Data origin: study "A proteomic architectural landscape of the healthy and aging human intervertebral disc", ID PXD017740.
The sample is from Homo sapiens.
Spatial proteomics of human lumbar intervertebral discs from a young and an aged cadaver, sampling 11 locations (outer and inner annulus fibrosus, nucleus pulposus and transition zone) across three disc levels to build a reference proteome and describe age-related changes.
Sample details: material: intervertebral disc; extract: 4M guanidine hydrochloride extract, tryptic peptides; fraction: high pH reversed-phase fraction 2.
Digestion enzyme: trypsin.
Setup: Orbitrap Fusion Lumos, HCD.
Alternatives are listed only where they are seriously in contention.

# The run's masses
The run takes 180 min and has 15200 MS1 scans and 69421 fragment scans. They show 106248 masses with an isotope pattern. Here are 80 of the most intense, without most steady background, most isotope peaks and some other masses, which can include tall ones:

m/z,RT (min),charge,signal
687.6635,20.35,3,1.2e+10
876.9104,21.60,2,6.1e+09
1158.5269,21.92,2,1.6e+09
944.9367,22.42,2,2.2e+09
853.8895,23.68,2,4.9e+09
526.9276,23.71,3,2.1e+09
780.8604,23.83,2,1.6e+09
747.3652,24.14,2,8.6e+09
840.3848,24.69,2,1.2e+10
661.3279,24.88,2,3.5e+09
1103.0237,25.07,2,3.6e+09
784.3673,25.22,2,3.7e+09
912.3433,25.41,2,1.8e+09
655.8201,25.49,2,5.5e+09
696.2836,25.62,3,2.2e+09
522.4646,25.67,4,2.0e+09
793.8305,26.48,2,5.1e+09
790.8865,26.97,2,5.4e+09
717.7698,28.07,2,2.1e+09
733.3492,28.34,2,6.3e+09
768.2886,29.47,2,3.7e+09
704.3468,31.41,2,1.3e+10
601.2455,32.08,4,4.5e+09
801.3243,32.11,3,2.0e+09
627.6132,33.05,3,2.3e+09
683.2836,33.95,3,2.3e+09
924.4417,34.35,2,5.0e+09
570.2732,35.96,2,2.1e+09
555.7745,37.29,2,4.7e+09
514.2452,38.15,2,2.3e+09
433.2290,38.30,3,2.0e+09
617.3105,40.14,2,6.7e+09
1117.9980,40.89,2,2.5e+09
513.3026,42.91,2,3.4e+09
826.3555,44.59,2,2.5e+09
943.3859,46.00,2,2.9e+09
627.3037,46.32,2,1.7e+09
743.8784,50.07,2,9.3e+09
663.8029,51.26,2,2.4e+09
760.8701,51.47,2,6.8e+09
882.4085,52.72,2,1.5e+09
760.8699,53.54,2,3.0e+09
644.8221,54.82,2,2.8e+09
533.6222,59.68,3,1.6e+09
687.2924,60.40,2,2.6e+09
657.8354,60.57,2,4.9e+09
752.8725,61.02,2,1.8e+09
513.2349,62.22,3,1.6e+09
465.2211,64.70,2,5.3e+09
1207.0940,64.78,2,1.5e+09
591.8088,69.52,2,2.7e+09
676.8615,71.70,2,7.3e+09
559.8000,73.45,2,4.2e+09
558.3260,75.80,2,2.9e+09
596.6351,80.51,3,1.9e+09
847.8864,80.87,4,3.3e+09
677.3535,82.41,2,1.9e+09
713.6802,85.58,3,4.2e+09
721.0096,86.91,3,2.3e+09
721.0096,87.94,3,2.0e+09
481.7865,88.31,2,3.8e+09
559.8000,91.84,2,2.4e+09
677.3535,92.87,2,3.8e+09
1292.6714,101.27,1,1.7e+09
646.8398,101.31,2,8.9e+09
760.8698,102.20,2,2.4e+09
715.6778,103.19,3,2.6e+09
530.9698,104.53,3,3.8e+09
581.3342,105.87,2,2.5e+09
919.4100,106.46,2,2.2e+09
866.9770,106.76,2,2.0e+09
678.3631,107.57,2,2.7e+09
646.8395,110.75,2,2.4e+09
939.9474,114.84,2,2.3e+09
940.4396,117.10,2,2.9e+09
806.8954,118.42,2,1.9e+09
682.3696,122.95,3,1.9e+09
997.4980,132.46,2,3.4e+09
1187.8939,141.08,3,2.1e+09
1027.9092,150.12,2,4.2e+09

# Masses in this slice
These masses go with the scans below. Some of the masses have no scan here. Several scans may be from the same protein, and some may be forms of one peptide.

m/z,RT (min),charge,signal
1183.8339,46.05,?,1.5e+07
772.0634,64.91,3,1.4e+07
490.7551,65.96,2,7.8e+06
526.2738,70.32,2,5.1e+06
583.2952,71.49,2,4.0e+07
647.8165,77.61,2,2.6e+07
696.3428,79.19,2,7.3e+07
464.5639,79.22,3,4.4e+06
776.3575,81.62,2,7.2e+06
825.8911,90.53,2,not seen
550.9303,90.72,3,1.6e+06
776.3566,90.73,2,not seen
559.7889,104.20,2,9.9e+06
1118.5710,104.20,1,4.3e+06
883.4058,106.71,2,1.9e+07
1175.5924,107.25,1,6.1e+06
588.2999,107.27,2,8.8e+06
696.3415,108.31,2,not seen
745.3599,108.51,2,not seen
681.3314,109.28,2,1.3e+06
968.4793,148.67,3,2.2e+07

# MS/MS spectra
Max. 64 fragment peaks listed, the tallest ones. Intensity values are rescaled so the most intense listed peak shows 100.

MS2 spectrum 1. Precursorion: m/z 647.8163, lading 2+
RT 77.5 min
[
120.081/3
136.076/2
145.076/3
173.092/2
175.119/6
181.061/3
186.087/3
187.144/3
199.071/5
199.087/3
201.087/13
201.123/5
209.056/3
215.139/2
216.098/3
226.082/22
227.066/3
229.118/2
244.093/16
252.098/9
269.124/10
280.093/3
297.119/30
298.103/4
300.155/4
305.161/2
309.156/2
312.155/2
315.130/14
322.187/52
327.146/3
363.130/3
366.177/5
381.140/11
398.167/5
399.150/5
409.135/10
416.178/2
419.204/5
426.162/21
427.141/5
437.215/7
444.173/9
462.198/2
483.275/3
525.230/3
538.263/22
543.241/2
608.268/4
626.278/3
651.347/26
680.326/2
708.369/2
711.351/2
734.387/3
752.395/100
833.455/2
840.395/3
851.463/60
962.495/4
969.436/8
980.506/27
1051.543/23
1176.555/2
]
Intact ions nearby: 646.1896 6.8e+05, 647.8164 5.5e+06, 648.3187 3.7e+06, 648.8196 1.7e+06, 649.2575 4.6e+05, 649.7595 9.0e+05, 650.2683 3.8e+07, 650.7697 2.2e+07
Fragment ions:
- 120.081: immonium F
- 173.092: internal-AE-CO
- 175.119: y1
- 186.087: internal-NA
- 187.144: internal-TL-CO
- 201.087: internal-AE
- 201.123: internal-VT
- 215.139: internal-TL
- 216.098: a2
- 226.082: b2-H2O
- 227.066: b2-NH3
- 229.118: internal-EV
- 244.093: b2
- 297.119: b3-H2O
- 298.103: b3-NH3
- 300.155: internal-AEV
- 305.161: y2-NH3
- 315.130: b3
- 322.187: y2
- 416.178: a4
- 419.204: y3-H2O
- 426.162: b4-H2O
- 437.215: y3
- 444.173: b4
- 525.230: b5-H2O
- 538.263: y4
- 543.241: b5
- 626.278: b6-H2O
- 651.347: y5
- 734.387: y6-H2O
- 752.395: y6
- 833.455: y7-H2O
- 851.463: y7
- 962.495: y8-H2O
- 980.506: y8
- 1051.543: y9
What it could be: {"ENAEVTLTDFR": "99%"}
Protein: Cartilage oligomeric matrix protein (COMP, P49747) (or a close relative)

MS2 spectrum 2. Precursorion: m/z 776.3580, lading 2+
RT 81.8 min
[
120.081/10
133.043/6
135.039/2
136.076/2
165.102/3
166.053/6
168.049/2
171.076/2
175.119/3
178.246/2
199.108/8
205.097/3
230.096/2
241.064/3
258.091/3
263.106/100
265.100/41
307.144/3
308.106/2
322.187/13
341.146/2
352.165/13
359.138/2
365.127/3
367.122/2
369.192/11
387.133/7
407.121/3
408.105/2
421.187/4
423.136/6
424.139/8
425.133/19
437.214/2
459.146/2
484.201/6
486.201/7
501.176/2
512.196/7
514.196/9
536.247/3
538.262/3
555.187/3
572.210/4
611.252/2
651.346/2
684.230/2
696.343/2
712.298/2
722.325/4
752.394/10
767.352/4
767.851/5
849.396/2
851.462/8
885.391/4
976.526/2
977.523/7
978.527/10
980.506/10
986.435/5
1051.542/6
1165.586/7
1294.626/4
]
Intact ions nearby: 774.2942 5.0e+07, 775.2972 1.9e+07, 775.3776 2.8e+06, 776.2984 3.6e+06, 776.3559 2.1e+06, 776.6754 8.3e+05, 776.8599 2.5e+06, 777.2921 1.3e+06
Against scan 1, this peptide measures about 257.08 Da heavier. Shared peaks include that scan's y2, y3, y4, y5, y6, y7, y8 and y9. Moved by the same mass: that scan's b2 to 501.176 (b4 here), b3 to 572.210 (b5 here).
Fragment ions:
- 120.081: immonium F
- 133.043: a1
- 175.119: y1
- 230.096: a2
- 258.091: b2
- 322.187: y2
- 341.146: internal-PEN
- 359.138: a3
- 387.133: b3
- 437.214: y3
- 501.176: b4
- 538.262: y4
- 555.187: b5-NH3
- 572.210: b5
- 651.346: y5
- 684.230: b6-NH3
- 696.343: y12(2+)
- 752.394: y6
- 767.352: precursor-H2O(2+)
- 767.851: precursor-NH3(2+)
- 851.462: y7
- 980.506: y8
- 1051.542: y9
- 1165.586: y10
- 1294.626: y11
What it could be: {"C[+57.0215]PENAEVTLTDFR": "99%"}
Protein: Cartilage oligomeric matrix protein (COMP, P49747) (or a close relative)

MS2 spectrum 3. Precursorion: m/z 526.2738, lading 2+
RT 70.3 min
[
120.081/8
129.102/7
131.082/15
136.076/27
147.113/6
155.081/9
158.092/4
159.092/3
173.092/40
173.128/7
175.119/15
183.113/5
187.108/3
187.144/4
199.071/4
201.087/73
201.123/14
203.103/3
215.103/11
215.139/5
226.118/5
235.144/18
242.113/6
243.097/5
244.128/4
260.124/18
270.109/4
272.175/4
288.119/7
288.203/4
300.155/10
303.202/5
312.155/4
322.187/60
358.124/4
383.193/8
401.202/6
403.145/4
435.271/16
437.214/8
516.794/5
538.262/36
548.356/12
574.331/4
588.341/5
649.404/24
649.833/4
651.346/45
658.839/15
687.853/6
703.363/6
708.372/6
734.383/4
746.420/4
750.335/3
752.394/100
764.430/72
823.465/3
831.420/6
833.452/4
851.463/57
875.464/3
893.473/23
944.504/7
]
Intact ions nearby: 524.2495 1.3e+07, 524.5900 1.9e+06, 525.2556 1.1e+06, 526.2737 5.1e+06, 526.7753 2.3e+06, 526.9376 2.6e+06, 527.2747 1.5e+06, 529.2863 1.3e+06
Relative to scan 1, this peptide measures about 243.08 Da lighter. The peaks in common include that scan's y1, y2, y3, y4, y5, y6 and y7. Shifted by that mass: that scan's b4 to 201.087 (b2 here), b5 to 300.155 (b3 here).
Fragment ions:
- 120.081: immonium F
- 158.092: y1-NH3
- 173.092: a2
- 173.128: internal-VT-CO
- 175.119: y1
- 183.113: internal-VT-H2O
- 187.144: internal-TL-CO
- 201.087: b2
- 201.123: internal-VT
- 215.139: internal-TL
- 300.155: b3
- 322.187: y2
- 383.193: b4-H2O
- 401.202: b4
- 437.214: y3
- 538.262: y4
- 651.346: y5
- 734.383: y6-H2O
- 752.394: y6
- 833.452: y7-H2O
- 851.463: y7
What it could be: {"AEVTLTDFR": "99%"}
Protein: Cartilage oligomeric matrix protein (COMP, P49747) (or a close relative)

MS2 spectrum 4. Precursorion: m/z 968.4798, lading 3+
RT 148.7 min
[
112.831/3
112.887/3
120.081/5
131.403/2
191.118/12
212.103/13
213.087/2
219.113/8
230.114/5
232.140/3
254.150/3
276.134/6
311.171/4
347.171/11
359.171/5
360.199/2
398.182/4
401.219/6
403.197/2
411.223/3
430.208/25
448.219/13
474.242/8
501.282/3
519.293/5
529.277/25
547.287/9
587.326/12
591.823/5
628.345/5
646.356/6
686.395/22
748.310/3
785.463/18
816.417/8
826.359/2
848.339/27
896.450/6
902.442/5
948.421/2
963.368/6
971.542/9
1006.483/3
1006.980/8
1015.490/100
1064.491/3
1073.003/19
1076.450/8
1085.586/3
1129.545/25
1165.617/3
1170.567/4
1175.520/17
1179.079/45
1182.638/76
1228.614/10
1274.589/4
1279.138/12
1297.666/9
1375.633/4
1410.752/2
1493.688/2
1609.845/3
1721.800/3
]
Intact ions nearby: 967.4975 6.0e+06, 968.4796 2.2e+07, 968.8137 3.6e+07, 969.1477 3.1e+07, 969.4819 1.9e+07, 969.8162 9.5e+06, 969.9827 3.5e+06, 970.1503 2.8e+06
Fragment ions:
- 120.081: immonium F
- 191.118: a2
- 212.103: internal-PN
- 213.087: internal-DP
- 219.113: b2
- 230.114: internal-QT
- 232.140: y2
- 276.134: internal-FQ
- 347.171: b3
- 360.199: y3
- 398.182: internal-PNW
- 430.208: b4-H2O
- 448.219: b4
- 474.242: y4
- 519.293: a5
- 529.277: b5-H2O
- 547.287: b5
- 587.326: y5
- 591.823: y10(2+)
- 628.345: b6-H2O
- 646.356: b6
- 686.395: y6
- 785.463: y7
- 896.450: b8
- 971.542: y8
- 1064.491: y19-NH3(2+)
- 1073.003: y19(2+)
- 1085.586: y9
- 1129.545: y20(2+)
- 1165.617: y10-NH3
- 1170.567: y21-NH3(2+)
- 1179.079: y21(2+)
- 1182.638: y10
- 1228.614: y22(2+)
- 1279.138: y23(2+)
- 1297.666: y11
- 1410.752: y12
- 1493.688: b14
- 1609.845: y14
- 1721.800: b16
What it could be: {"AFQTVVLDPEGDAQIDPNWVVLNQGR and a sodium ion in place of a proton (+21.982 Da), position not fixed by the fragments": "90%"}
Protein: Cartilage oligomeric matrix protein (COMP, P49747)

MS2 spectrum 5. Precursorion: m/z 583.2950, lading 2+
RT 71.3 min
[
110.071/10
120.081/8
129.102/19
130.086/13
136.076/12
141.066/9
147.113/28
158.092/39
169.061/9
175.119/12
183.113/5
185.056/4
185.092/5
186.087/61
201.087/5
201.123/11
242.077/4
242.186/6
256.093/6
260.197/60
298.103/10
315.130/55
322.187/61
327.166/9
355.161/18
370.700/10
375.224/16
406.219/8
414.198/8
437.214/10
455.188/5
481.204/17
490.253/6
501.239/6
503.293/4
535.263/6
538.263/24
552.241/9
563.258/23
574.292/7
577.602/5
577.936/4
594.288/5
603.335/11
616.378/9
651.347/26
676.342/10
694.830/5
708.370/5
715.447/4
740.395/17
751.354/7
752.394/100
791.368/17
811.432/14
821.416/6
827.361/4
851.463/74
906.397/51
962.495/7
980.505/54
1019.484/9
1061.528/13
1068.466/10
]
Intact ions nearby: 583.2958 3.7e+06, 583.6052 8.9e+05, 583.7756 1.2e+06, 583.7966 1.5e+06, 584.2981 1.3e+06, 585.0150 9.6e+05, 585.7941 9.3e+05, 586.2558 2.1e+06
Relative to scan 3, this peptide measures about 114.04 Da heavier. Shared peaks include that scan's y1, y2, y3, y4, y5, y6 and y7. Moved by the same mass: scan 3's b2 to 315.130 (b3 here), b3 to 414.198 (b4 here).
Fragment ions:
- 120.081: immonium F
- 158.092: a2
- 169.061: b2-NH3
- 175.119: y1
- 183.113: internal-VT-H2O
- 186.087: b2
- 201.087: internal-AE
- 201.123: internal-VT
- 298.103: b3-NH3
- 315.130: b3
- 322.187: y2
- 414.198: b4
- 437.214: y3
- 538.263: y4
- 574.292: precursor-H2O(2+)
- 651.347: y5
- 752.394: y6
- 851.463: y7
- 962.495: y8-H2O
- 980.505: y8
What it could be: {"NAEVTLTDFR": "99%"}
Protein: Cartilage oligomeric matrix protein (COMP, P49747) (or a close relative)

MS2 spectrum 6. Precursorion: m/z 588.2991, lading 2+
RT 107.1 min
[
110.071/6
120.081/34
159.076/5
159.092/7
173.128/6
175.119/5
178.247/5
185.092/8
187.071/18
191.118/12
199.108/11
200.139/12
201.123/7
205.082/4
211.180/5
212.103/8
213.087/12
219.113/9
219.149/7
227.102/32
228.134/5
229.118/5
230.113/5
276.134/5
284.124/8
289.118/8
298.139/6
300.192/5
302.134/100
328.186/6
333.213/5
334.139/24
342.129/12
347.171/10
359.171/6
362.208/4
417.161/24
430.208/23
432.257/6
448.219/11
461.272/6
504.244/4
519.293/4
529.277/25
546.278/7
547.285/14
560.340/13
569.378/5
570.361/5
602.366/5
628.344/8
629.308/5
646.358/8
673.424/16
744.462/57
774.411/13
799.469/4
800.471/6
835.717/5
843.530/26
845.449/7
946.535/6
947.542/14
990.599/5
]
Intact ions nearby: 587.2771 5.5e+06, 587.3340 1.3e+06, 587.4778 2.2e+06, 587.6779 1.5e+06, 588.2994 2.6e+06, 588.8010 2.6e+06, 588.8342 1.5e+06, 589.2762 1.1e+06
Against scan 4, the neutral mass is about 1727.83 Da lighter. Recurring here: that scan's b2, b3, b4, b5 and b6.
Fragment ions:
- 120.081: immonium F
- 173.128: internal-TV-CO
- 185.092: internal-DP-CO
- 187.071: y2-H2O
- 191.118: a2
- 199.108: internal-PE-CO
- 201.123: internal-TV
- 205.082: y2
- 212.103: internal-QT-H2O
- 213.087: internal-DP
- 219.113: b2
- 227.102: internal-PE
- 229.118: internal-LD
- 230.113: internal-QT
- 276.134: internal-FQ
- 284.124: y3-H2O
- 300.192: internal-TVV
- 302.134: y3
- 328.186: internal-VLD
- 342.129: internal-DPE
- 347.171: b3
- 417.161: y4
- 430.208: b4-H2O
- 448.219: b4
- 519.293: a5
- 529.277: b5-H2O
- 547.285: b5
- 628.344: b6-H2O
- 629.308: y6
- 646.358: b6
What it could be: {"AFQTVVLDPEG": "99%"}
Protein: Cartilage oligomeric matrix protein (COMP, P49747)

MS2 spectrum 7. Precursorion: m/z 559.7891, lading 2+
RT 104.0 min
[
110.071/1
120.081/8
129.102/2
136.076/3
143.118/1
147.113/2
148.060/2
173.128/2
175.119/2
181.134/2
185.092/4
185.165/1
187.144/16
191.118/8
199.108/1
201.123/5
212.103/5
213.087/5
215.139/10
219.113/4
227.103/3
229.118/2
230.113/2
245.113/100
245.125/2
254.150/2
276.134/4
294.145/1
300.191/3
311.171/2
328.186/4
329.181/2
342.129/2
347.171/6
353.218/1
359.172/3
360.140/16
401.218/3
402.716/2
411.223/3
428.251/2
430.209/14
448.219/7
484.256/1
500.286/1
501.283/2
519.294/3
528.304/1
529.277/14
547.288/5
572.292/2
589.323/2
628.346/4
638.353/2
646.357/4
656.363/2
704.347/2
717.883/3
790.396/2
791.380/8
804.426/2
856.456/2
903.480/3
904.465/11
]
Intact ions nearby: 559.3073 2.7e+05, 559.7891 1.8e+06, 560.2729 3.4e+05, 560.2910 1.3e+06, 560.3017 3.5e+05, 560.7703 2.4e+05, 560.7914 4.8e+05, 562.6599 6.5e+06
Relative to scan 6, the neutral mass is about 57.02 Da lighter. Shared peaks include scan 6's b2, b3, b4, b5 and b6. Shifted by that mass: that scan's y2 to 148.060 (y1 here), y3 to 245.113 (y2 here), y4 to 360.140 (y3 here), y6 to 572.292 (y5 here).
Fragment ions:
- 120.081: immonium F
- 148.060: y1
- 173.128: internal-TV-CO
- 185.092: internal-DP-CO
- 191.118: a2
- 201.123: internal-TV
- 212.103: internal-QT-H2O
- 213.087: internal-DP
- 219.113: b2
- 227.103: y2-H2O
- 229.118: internal-LD
- 230.113: internal-QT
- 245.113: y2
- 276.134: internal-FQ
- 300.191: internal-TVV
- 311.171: internal-QTV-H2O
- 328.186: internal-VLD
- 329.181: internal-QTV
- 342.129: y3-H2O
- 347.171: b3
- 360.140: y3
- 428.251: internal-QTVV
- 430.209: b4-H2O
- 448.219: b4
- 519.294: a5
- 529.277: b5-H2O
- 547.288: b5
- 572.292: y5
- 628.346: b6-H2O
- 646.357: b6
- 856.456: b8-H2O
What it could be: {"AFQTVVLDPE": "99%"}
Protein: Cartilage oligomeric matrix protein (COMP, P49747)

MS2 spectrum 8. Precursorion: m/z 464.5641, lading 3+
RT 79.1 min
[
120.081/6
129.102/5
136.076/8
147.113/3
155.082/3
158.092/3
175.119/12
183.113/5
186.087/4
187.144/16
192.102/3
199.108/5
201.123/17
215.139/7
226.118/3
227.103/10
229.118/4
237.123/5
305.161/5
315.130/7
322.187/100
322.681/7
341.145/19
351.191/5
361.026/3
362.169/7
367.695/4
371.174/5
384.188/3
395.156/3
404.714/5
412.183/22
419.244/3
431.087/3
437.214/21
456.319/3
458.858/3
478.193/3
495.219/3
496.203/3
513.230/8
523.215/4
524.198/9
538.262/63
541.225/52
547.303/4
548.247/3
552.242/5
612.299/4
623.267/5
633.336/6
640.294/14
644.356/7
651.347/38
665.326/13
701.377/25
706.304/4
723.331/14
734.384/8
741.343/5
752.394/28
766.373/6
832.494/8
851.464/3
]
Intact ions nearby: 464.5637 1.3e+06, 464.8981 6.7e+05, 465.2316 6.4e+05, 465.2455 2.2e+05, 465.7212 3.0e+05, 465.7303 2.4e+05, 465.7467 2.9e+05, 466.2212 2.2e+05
Relative to scan 1, the neutral mass is about 97.05 Da heavier. The peaks in common include that scan's y1, y2, y3, y4, y5, y6 and y7. Moved by the same mass: that scan's b2 to 341.145 (b3 here), b3 to 412.183 (b4 here), b4 to 541.225 (b5 here), b5 to 640.294 (b6 here).
Fragment ions:
- 120.081: immonium F
- 158.092: y1-NH3
- 175.119: y1
- 183.113: internal-VT-H2O
- 186.087: internal-NA
- 187.144: internal-TL-CO
- 199.108: a2
- 201.123: internal-VT
- 215.139: internal-TL
- 227.103: b2
- 229.118: internal-EV
- 305.161: y2-NH3
- 315.130: internal-ENA
- 322.187: y2
- 341.145: b3
- 367.695: y6-H2O(2+)
- 384.188: a4
- 395.156: b4-NH3
- 412.183: b4
- 437.214: y3
- 513.230: a5
- 523.215: b5-H2O
- 524.198: b5-NH3
- 538.262: y4
- 541.225: b5
- 612.299: a6
- 623.267: b6-NH3
- 633.336: y5-H2O
- 640.294: b6
- 651.347: y5
- 723.331: b7-H2O
- 734.384: y6-H2O
- 741.343: b7
- 752.394: y6
- 851.464: y7
What it could be: {"PENAEVTLTDFR": "99%"}
Protein: Cartilage oligomeric matrix protein (COMP, P49747) (or a close relative)

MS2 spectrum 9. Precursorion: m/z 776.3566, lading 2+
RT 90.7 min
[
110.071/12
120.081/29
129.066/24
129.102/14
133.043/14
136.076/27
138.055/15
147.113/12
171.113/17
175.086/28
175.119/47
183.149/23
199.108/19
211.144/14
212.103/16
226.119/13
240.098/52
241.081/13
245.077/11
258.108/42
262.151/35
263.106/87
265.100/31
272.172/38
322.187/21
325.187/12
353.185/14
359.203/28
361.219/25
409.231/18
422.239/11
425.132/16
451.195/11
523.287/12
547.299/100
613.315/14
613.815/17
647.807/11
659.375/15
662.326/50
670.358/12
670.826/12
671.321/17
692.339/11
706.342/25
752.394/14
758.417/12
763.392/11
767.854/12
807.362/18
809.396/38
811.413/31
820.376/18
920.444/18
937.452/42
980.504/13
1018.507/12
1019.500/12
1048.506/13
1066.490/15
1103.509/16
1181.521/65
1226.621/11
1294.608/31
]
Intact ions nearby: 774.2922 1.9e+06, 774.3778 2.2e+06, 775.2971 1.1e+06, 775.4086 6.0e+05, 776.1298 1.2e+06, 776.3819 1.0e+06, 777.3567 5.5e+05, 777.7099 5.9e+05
Same precursor as scan 2, but 9 min later. The peaks in common include that scan's y1, y2, y6 and y8.
Fragment ions:
- 120.081: immonium F
- 133.043: a1
- 175.119: y1
- 322.187: y2
- 752.394: y6
- 980.504: y8
What it could be: {"C[+57.0215]PENAEVTLTDFR": "60%", "something else": "40%"}
Protein: Cartilage oligomeric matrix protein (COMP, P49747) (or a close relative), if the peptide is right

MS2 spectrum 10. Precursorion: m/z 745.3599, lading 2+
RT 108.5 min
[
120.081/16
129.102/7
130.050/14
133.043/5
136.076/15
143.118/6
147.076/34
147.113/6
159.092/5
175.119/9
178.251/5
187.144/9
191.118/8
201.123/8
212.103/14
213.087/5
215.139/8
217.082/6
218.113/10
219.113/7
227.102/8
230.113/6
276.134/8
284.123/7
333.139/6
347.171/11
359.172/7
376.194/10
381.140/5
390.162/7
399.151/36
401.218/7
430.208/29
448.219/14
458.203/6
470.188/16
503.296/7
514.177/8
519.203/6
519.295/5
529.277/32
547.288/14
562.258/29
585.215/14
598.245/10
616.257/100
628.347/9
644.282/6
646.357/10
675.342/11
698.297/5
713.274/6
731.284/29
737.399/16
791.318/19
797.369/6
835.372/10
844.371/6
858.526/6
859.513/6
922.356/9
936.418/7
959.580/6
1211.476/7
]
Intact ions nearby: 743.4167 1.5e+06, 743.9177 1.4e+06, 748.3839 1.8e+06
Relative to scan 6, the neutral mass is about 314.12 Da heavier. Recurring here: scan 6's b2, b3, b4, b5 and b6. Shifted by that mass: that scan's y2 to 519.203 (y5 here), y3 to 616.257 (y6 here), y4 to 731.284 (y7 here).
Fragment ions:
- 120.081: immonium F
- 130.050: y1-NH3
- 147.076: y1
- 191.118: a2
- 201.123: internal-TV
- 212.103: internal-QT-H2O
- 213.087: internal-DP
- 218.113: y2
- 219.113: b2
- 227.102: internal-PE
- 230.113: internal-QT
- 276.134: internal-FQ
- 284.123: internal-PEG
- 333.139: y3
- 347.171: b3
- 390.162: y4
- 399.151: internal-DPEG
- 430.208: b4-H2O
- 448.219: b4
- 470.188: internal-PEGDA
- 519.203: y5
- 519.295: a5
- 529.277: b5-H2O
- 547.288: b5
- 598.245: y6-H2O
- 616.257: y6
- 628.347: b6-H2O
- 646.357: b6
- 713.274: y7-H2O
- 731.284: y7
- 844.371: y8
What it could be: {"AFQTVVLDPEGDAQ": "99%"}
Protein: Cartilage oligomeric matrix protein (COMP, P49747)

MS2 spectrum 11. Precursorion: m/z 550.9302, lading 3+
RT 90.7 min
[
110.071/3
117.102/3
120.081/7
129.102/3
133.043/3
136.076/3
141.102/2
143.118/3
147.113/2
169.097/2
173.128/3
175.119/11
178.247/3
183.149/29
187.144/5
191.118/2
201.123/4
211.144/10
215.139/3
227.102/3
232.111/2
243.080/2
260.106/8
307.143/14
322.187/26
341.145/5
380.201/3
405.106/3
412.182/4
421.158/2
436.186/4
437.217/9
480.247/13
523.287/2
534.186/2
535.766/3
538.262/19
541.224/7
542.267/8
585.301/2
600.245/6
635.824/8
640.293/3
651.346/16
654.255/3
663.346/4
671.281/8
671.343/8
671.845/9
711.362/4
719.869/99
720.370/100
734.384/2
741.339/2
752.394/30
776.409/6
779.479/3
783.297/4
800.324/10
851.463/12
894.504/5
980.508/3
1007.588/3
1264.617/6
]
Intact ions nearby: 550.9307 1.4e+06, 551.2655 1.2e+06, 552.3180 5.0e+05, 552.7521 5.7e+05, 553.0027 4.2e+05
Against scan 2, this peptide measures about 99.07 Da heavier. Shared peaks include that scan's y1, y2, y3, y4, y5, y6, y7 and y8. Moved by the same mass: that scan's b4 to 600.245 (b5 here), b5 to 671.281 (b6 here).
Fragment ions:
- 120.081: immonium F
- 133.043: immonium C(cam)
- 175.119: y1
- 232.111: a2
- 260.106: b2
- 322.187: y2
- 341.145: internal-PEN
- 412.182: internal-PENA
- 437.217: y3
- 538.262: y4
- 541.224: internal-PENAE
- 600.245: b5
- 640.293: internal-PENAEV
- 651.346: y5
- 654.255: b6-NH3
- 671.281: b6
- 734.384: y6-H2O
- 752.394: y6
- 783.297: b7-NH3
- 800.324: b7
- 851.463: y7
- 980.508: y8
What it could be: {"VC[+57.0215]PENAEVTLTDFR": "99%"}
Protein: Cartilage oligomeric matrix protein (COMP, P49747) (or a close relative)

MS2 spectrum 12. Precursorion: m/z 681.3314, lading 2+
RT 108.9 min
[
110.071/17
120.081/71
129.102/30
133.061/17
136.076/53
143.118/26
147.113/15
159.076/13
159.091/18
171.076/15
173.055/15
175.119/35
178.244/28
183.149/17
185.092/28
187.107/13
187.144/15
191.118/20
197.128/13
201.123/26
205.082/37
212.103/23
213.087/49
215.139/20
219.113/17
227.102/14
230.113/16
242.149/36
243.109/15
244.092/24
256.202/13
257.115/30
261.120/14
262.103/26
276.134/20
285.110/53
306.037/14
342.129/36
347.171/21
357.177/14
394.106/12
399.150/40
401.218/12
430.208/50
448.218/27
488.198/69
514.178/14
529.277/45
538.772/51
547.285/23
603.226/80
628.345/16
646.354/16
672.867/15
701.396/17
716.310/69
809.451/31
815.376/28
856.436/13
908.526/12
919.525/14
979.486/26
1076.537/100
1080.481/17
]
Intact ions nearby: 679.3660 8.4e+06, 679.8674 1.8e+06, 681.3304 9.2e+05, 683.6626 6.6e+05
Relative to scan 10, the neutral mass is about 128.06 Da lighter. Shared peaks include scan 10's b2, b3, b4, b5 and b6. Moved by the same mass: that scan's y3 to 205.082 (y2 here), y4 to 262.103 (y3 here), y6 to 488.198 (y5 here), y7 to 603.226 (y6 here), y8 to 716.310 (y7 here).
Fragment ions:
- 120.081: immonium F
- 191.118: a2
- 205.082: y2
- 219.113: b2
- 244.092: y3-H2O
- 262.103: y3
- 342.129: internal-DPE
- 347.171: b3
- 399.150: internal-DPEG
- 430.208: b4-H2O
- 448.218: b4
- 488.198: y5
- 529.277: b5-H2O
- 547.285: b5
- 603.226: y6
- 628.345: b6-H2O
- 646.354: b6
- 716.310: y7
- 815.376: y8
What it could be: {"AFQTVVLDPEGDA": "99%"}
Protein: Cartilage oligomeric matrix protein (COMP, P49747)

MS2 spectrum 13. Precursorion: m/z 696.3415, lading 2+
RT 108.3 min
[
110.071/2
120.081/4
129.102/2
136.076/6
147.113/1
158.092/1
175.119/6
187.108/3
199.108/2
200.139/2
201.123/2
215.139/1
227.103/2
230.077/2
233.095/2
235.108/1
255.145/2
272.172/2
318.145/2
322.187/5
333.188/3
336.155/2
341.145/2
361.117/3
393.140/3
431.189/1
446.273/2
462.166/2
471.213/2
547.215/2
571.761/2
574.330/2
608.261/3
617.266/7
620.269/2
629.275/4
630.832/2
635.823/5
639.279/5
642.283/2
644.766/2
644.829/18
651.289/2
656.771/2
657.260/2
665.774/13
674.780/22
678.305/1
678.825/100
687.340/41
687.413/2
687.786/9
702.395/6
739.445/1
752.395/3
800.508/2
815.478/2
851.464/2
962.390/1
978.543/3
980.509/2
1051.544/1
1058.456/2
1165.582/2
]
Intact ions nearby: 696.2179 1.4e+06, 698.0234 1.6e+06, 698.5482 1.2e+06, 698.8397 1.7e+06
The same neutral mass as scan 8, at another charge, but 29 min later. Recurring here: scan 8's b2, b3, y1, y2, y6 and y7.
Fragment ions:
- 120.081: immonium F
- 158.092: y1-NH3
- 175.119: y1
- 199.108: a2
- 227.103: b2
- 322.187: y2
- 341.145: b3
- 687.340: precursor-H2O(2+)
- 752.395: y6
- 851.464: y7
- 980.509: y8
- 1051.544: y9
- 1165.582: y10
What it could be: {"PENAEVTLTDFR": "85%", "something else": "15%"}
Protein: Cartilage oligomeric matrix protein (COMP, P49747) (or a close relative)

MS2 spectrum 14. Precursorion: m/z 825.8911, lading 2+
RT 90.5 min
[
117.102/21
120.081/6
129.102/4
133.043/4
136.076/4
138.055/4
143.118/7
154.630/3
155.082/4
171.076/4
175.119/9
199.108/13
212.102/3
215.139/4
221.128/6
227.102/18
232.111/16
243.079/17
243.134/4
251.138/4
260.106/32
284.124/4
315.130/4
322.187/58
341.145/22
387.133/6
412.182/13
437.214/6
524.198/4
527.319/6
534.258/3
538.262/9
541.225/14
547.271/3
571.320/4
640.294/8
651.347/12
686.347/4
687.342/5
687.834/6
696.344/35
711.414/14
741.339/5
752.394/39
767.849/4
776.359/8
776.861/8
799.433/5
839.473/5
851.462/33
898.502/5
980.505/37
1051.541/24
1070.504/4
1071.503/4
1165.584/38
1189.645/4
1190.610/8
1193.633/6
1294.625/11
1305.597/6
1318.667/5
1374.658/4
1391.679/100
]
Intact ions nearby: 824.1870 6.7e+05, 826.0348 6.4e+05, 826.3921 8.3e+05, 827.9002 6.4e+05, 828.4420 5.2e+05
The same neutral mass as scan 11, at another charge and at about the same time. The peaks in common include that scan's y1, y2, y3, y4, y5, y6, y7 and y8.
Fragment ions:
- 120.081: immonium F
- 133.043: immonium C(cam)
- 175.119: y1
- 199.108: internal-PE-CO
- 215.139: internal-TL
- 227.102: internal-PE
- 232.111: a2
- 260.106: b2
- 315.130: internal-ENA
- 322.187: y2
- 341.145: internal-PEN
- 387.133: internal-C[+57.0215]PE
- 412.182: internal-PENA
- 437.214: y3
- 538.262: y4
- 541.225: internal-PENAE
- 640.294: internal-PENAEV
- 651.347: y5
- 687.342: y12-H2O(2+)
- 687.834: y12-NH3(2+)
- 696.344: y12(2+)
- 752.394: y6
- 767.849: y13-NH3(2+)
- 776.359: y13(2+)
- 776.861: y13(2+) 13C
- 851.462: y7
- 980.505: y8
- 1051.541: y9
- 1165.584: y10
- 1294.625: y11
- 1374.658: y12-NH3
- 1391.679: y12
What it could be: {"VC[+57.0215]PENAEVTLTDFR": "99%"}
Protein: Cartilage oligomeric matrix protein (COMP, P49747) (or a close relative)

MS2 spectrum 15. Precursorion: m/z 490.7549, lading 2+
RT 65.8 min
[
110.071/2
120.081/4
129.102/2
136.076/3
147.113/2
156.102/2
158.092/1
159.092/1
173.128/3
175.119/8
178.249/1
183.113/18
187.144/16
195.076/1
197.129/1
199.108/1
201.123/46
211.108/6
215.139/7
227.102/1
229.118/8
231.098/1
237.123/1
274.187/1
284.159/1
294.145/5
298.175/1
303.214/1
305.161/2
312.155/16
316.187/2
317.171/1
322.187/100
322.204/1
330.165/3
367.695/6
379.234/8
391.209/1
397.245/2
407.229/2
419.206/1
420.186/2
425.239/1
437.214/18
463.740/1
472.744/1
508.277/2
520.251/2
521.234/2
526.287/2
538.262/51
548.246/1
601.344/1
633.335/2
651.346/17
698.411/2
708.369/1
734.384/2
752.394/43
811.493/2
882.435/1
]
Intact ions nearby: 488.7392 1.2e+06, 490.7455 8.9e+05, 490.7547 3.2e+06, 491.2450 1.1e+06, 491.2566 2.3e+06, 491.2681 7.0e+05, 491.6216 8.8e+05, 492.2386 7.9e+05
Against scan 3, this peptide measures about 71.04 Da lighter. Shared peaks include that scan's y1, y2, y3, y4, y5 and y6. Shifted by that mass: that scan's b3 to 229.118 (b2 here), b4 to 330.165 (b3 here).
Fragment ions:
- 120.081: immonium F
- 158.092: y1-NH3
- 175.119: y1
- 187.144: internal-TL-CO
- 197.129: internal-TL-H2O
- 201.123: a2
- 211.108: b2-H2O
- 215.139: internal-TL
- 229.118: b2
- 298.175: internal-TLT-H2O
- 305.161: y2-NH3
- 312.155: b3-H2O
- 316.187: internal-TLT
- 317.171: y5-H2O(2+)
- 322.187: y2
- 330.165: b3
- 367.695: y6-H2O(2+)
- 419.206: y3-H2O
- 420.186: y3-NH3
- 425.239: b4-H2O
- 437.214: y3
- 520.251: y4-H2O
- 521.234: y4-NH3
- 526.287: b5-H2O
- 538.262: y4
- 633.335: y5-H2O
- 651.346: y5
- 734.384: y6-H2O
- 752.394: y6
What it could be: {"EVTLTDFR": "99%"}
Protein: Cartilage oligomeric matrix protein (COMP, P49747) (or a close relative)

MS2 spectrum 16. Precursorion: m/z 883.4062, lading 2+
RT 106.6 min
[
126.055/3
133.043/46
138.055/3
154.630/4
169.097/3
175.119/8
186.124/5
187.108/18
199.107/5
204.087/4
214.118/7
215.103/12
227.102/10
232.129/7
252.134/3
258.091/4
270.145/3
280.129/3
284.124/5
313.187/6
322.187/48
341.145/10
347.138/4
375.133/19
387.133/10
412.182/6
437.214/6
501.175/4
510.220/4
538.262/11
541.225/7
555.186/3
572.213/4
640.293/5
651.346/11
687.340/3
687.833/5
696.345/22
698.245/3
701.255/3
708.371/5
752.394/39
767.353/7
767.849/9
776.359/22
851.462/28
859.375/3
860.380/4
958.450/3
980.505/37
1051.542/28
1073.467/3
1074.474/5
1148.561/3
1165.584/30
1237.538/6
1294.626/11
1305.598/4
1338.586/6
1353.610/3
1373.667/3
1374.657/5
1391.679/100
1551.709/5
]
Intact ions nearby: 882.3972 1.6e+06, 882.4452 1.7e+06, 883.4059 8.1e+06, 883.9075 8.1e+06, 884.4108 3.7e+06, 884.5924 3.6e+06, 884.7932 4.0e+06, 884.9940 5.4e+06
Against scan 11, the neutral mass is about 115.03 Da heavier. The peaks in common include scan 11's y1, y2, y3, y4, y5, y6, y7 and y8. Moved by the same mass: that scan's b2 to 375.133 (b3 here).
Fragment ions:
- 133.043: immonium C(cam)
- 175.119: y1
- 187.108: a2
- 199.107: internal-PE-CO
- 215.103: b2
- 227.102: internal-PE
- 258.091: internal-C[+57.0215]P
- 322.187: y2
- 341.145: internal-PEN
- 347.138: a3
- 375.133: b3
- 387.133: internal-C[+57.0215]PE
- 412.182: internal-PENA
- 437.214: y3
- 501.175: internal-C[+57.0215]PEN
- 538.262: y4
- 541.225: internal-PENAE
- 640.293: internal-PENAEV
- 651.346: y5
- 687.340: y12-H2O(2+)
- 687.833: y12-NH3(2+)
- 696.345: y12(2+)
- 698.245: b6-NH3
- 752.394: y6
- 767.353: y13-H2O(2+)
- 767.849: y13-NH3(2+)
- 776.359: y13(2+)
- 851.462: y7
- 980.505: y8
- 1051.542: y9
- 1148.561: y10-NH3
- 1165.584: y10
- 1294.626: y11
- 1373.667: y12-H2O
- 1374.657: y12-NH3
- 1391.679: y12
- 1551.709: y13
What it could be: {"DVC[+57.0215]PENAEVTLTDFR": "99%"}
Protein: Cartilage oligomeric matrix protein (COMP, P49747) (or a close relative)

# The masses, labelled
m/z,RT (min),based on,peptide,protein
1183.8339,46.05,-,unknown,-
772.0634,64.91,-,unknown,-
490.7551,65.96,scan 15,EVTLTDFR,COMP (or a close relative)
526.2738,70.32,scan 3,AEVTLTDFR,COMP (or a close relative)
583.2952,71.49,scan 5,NAEVTLTDFR,COMP (or a close relative)
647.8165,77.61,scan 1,ENAEVTLTDFR,COMP (or a close relative)
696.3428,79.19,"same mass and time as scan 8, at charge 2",PENAEVTLTDFR,COMP (or a close relative)
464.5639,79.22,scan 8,PENAEVTLTDFR,COMP (or a close relative)
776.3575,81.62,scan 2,C[+57.0215]PENAEVTLTDFR,COMP (or a close relative)
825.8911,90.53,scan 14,VC[+57.0215]PENAEVTLTDFR,COMP (or a close relative)
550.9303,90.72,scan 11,VC[+57.0215]PENAEVTLTDFR,COMP (or a close relative)
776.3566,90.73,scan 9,C[+57.0215]PENAEVTLTDFR (uncertain),"COMP (or a close relative), if the peptide is right"
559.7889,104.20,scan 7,AFQTVVLDPE,COMP
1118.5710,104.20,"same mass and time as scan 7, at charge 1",AFQTVVLDPE,COMP
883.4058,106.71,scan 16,DVC[+57.0215]PENAEVTLTDFR,COMP (or a close relative)
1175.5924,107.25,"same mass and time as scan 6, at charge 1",AFQTVVLDPEG,COMP
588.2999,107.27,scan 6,AFQTVVLDPEG,COMP
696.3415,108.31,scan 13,PENAEVTLTDFR,COMP (or a close relative)
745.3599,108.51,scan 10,AFQTVVLDPEGDAQ,COMP
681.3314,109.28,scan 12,AFQTVVLDPEGDA,COMP
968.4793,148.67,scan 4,AFQTVVLDPEGDAQIDPNWVVLNQGR with a sodium ion in place of a proton (+21.982 Da) (unlocalised),COMP

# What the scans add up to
- Scans 1, 2, 3, 4, 5, 6, 7, 8, 10, 11, 12, 13, 14, 15 and 16: 13 peptides of Cartilage oligomeric matrix protein (COMP, P49747). These scans cover residues 518-558 of its 757 residues. 8 of the peptides could also come from a close relative. Scan 9 may belong here too.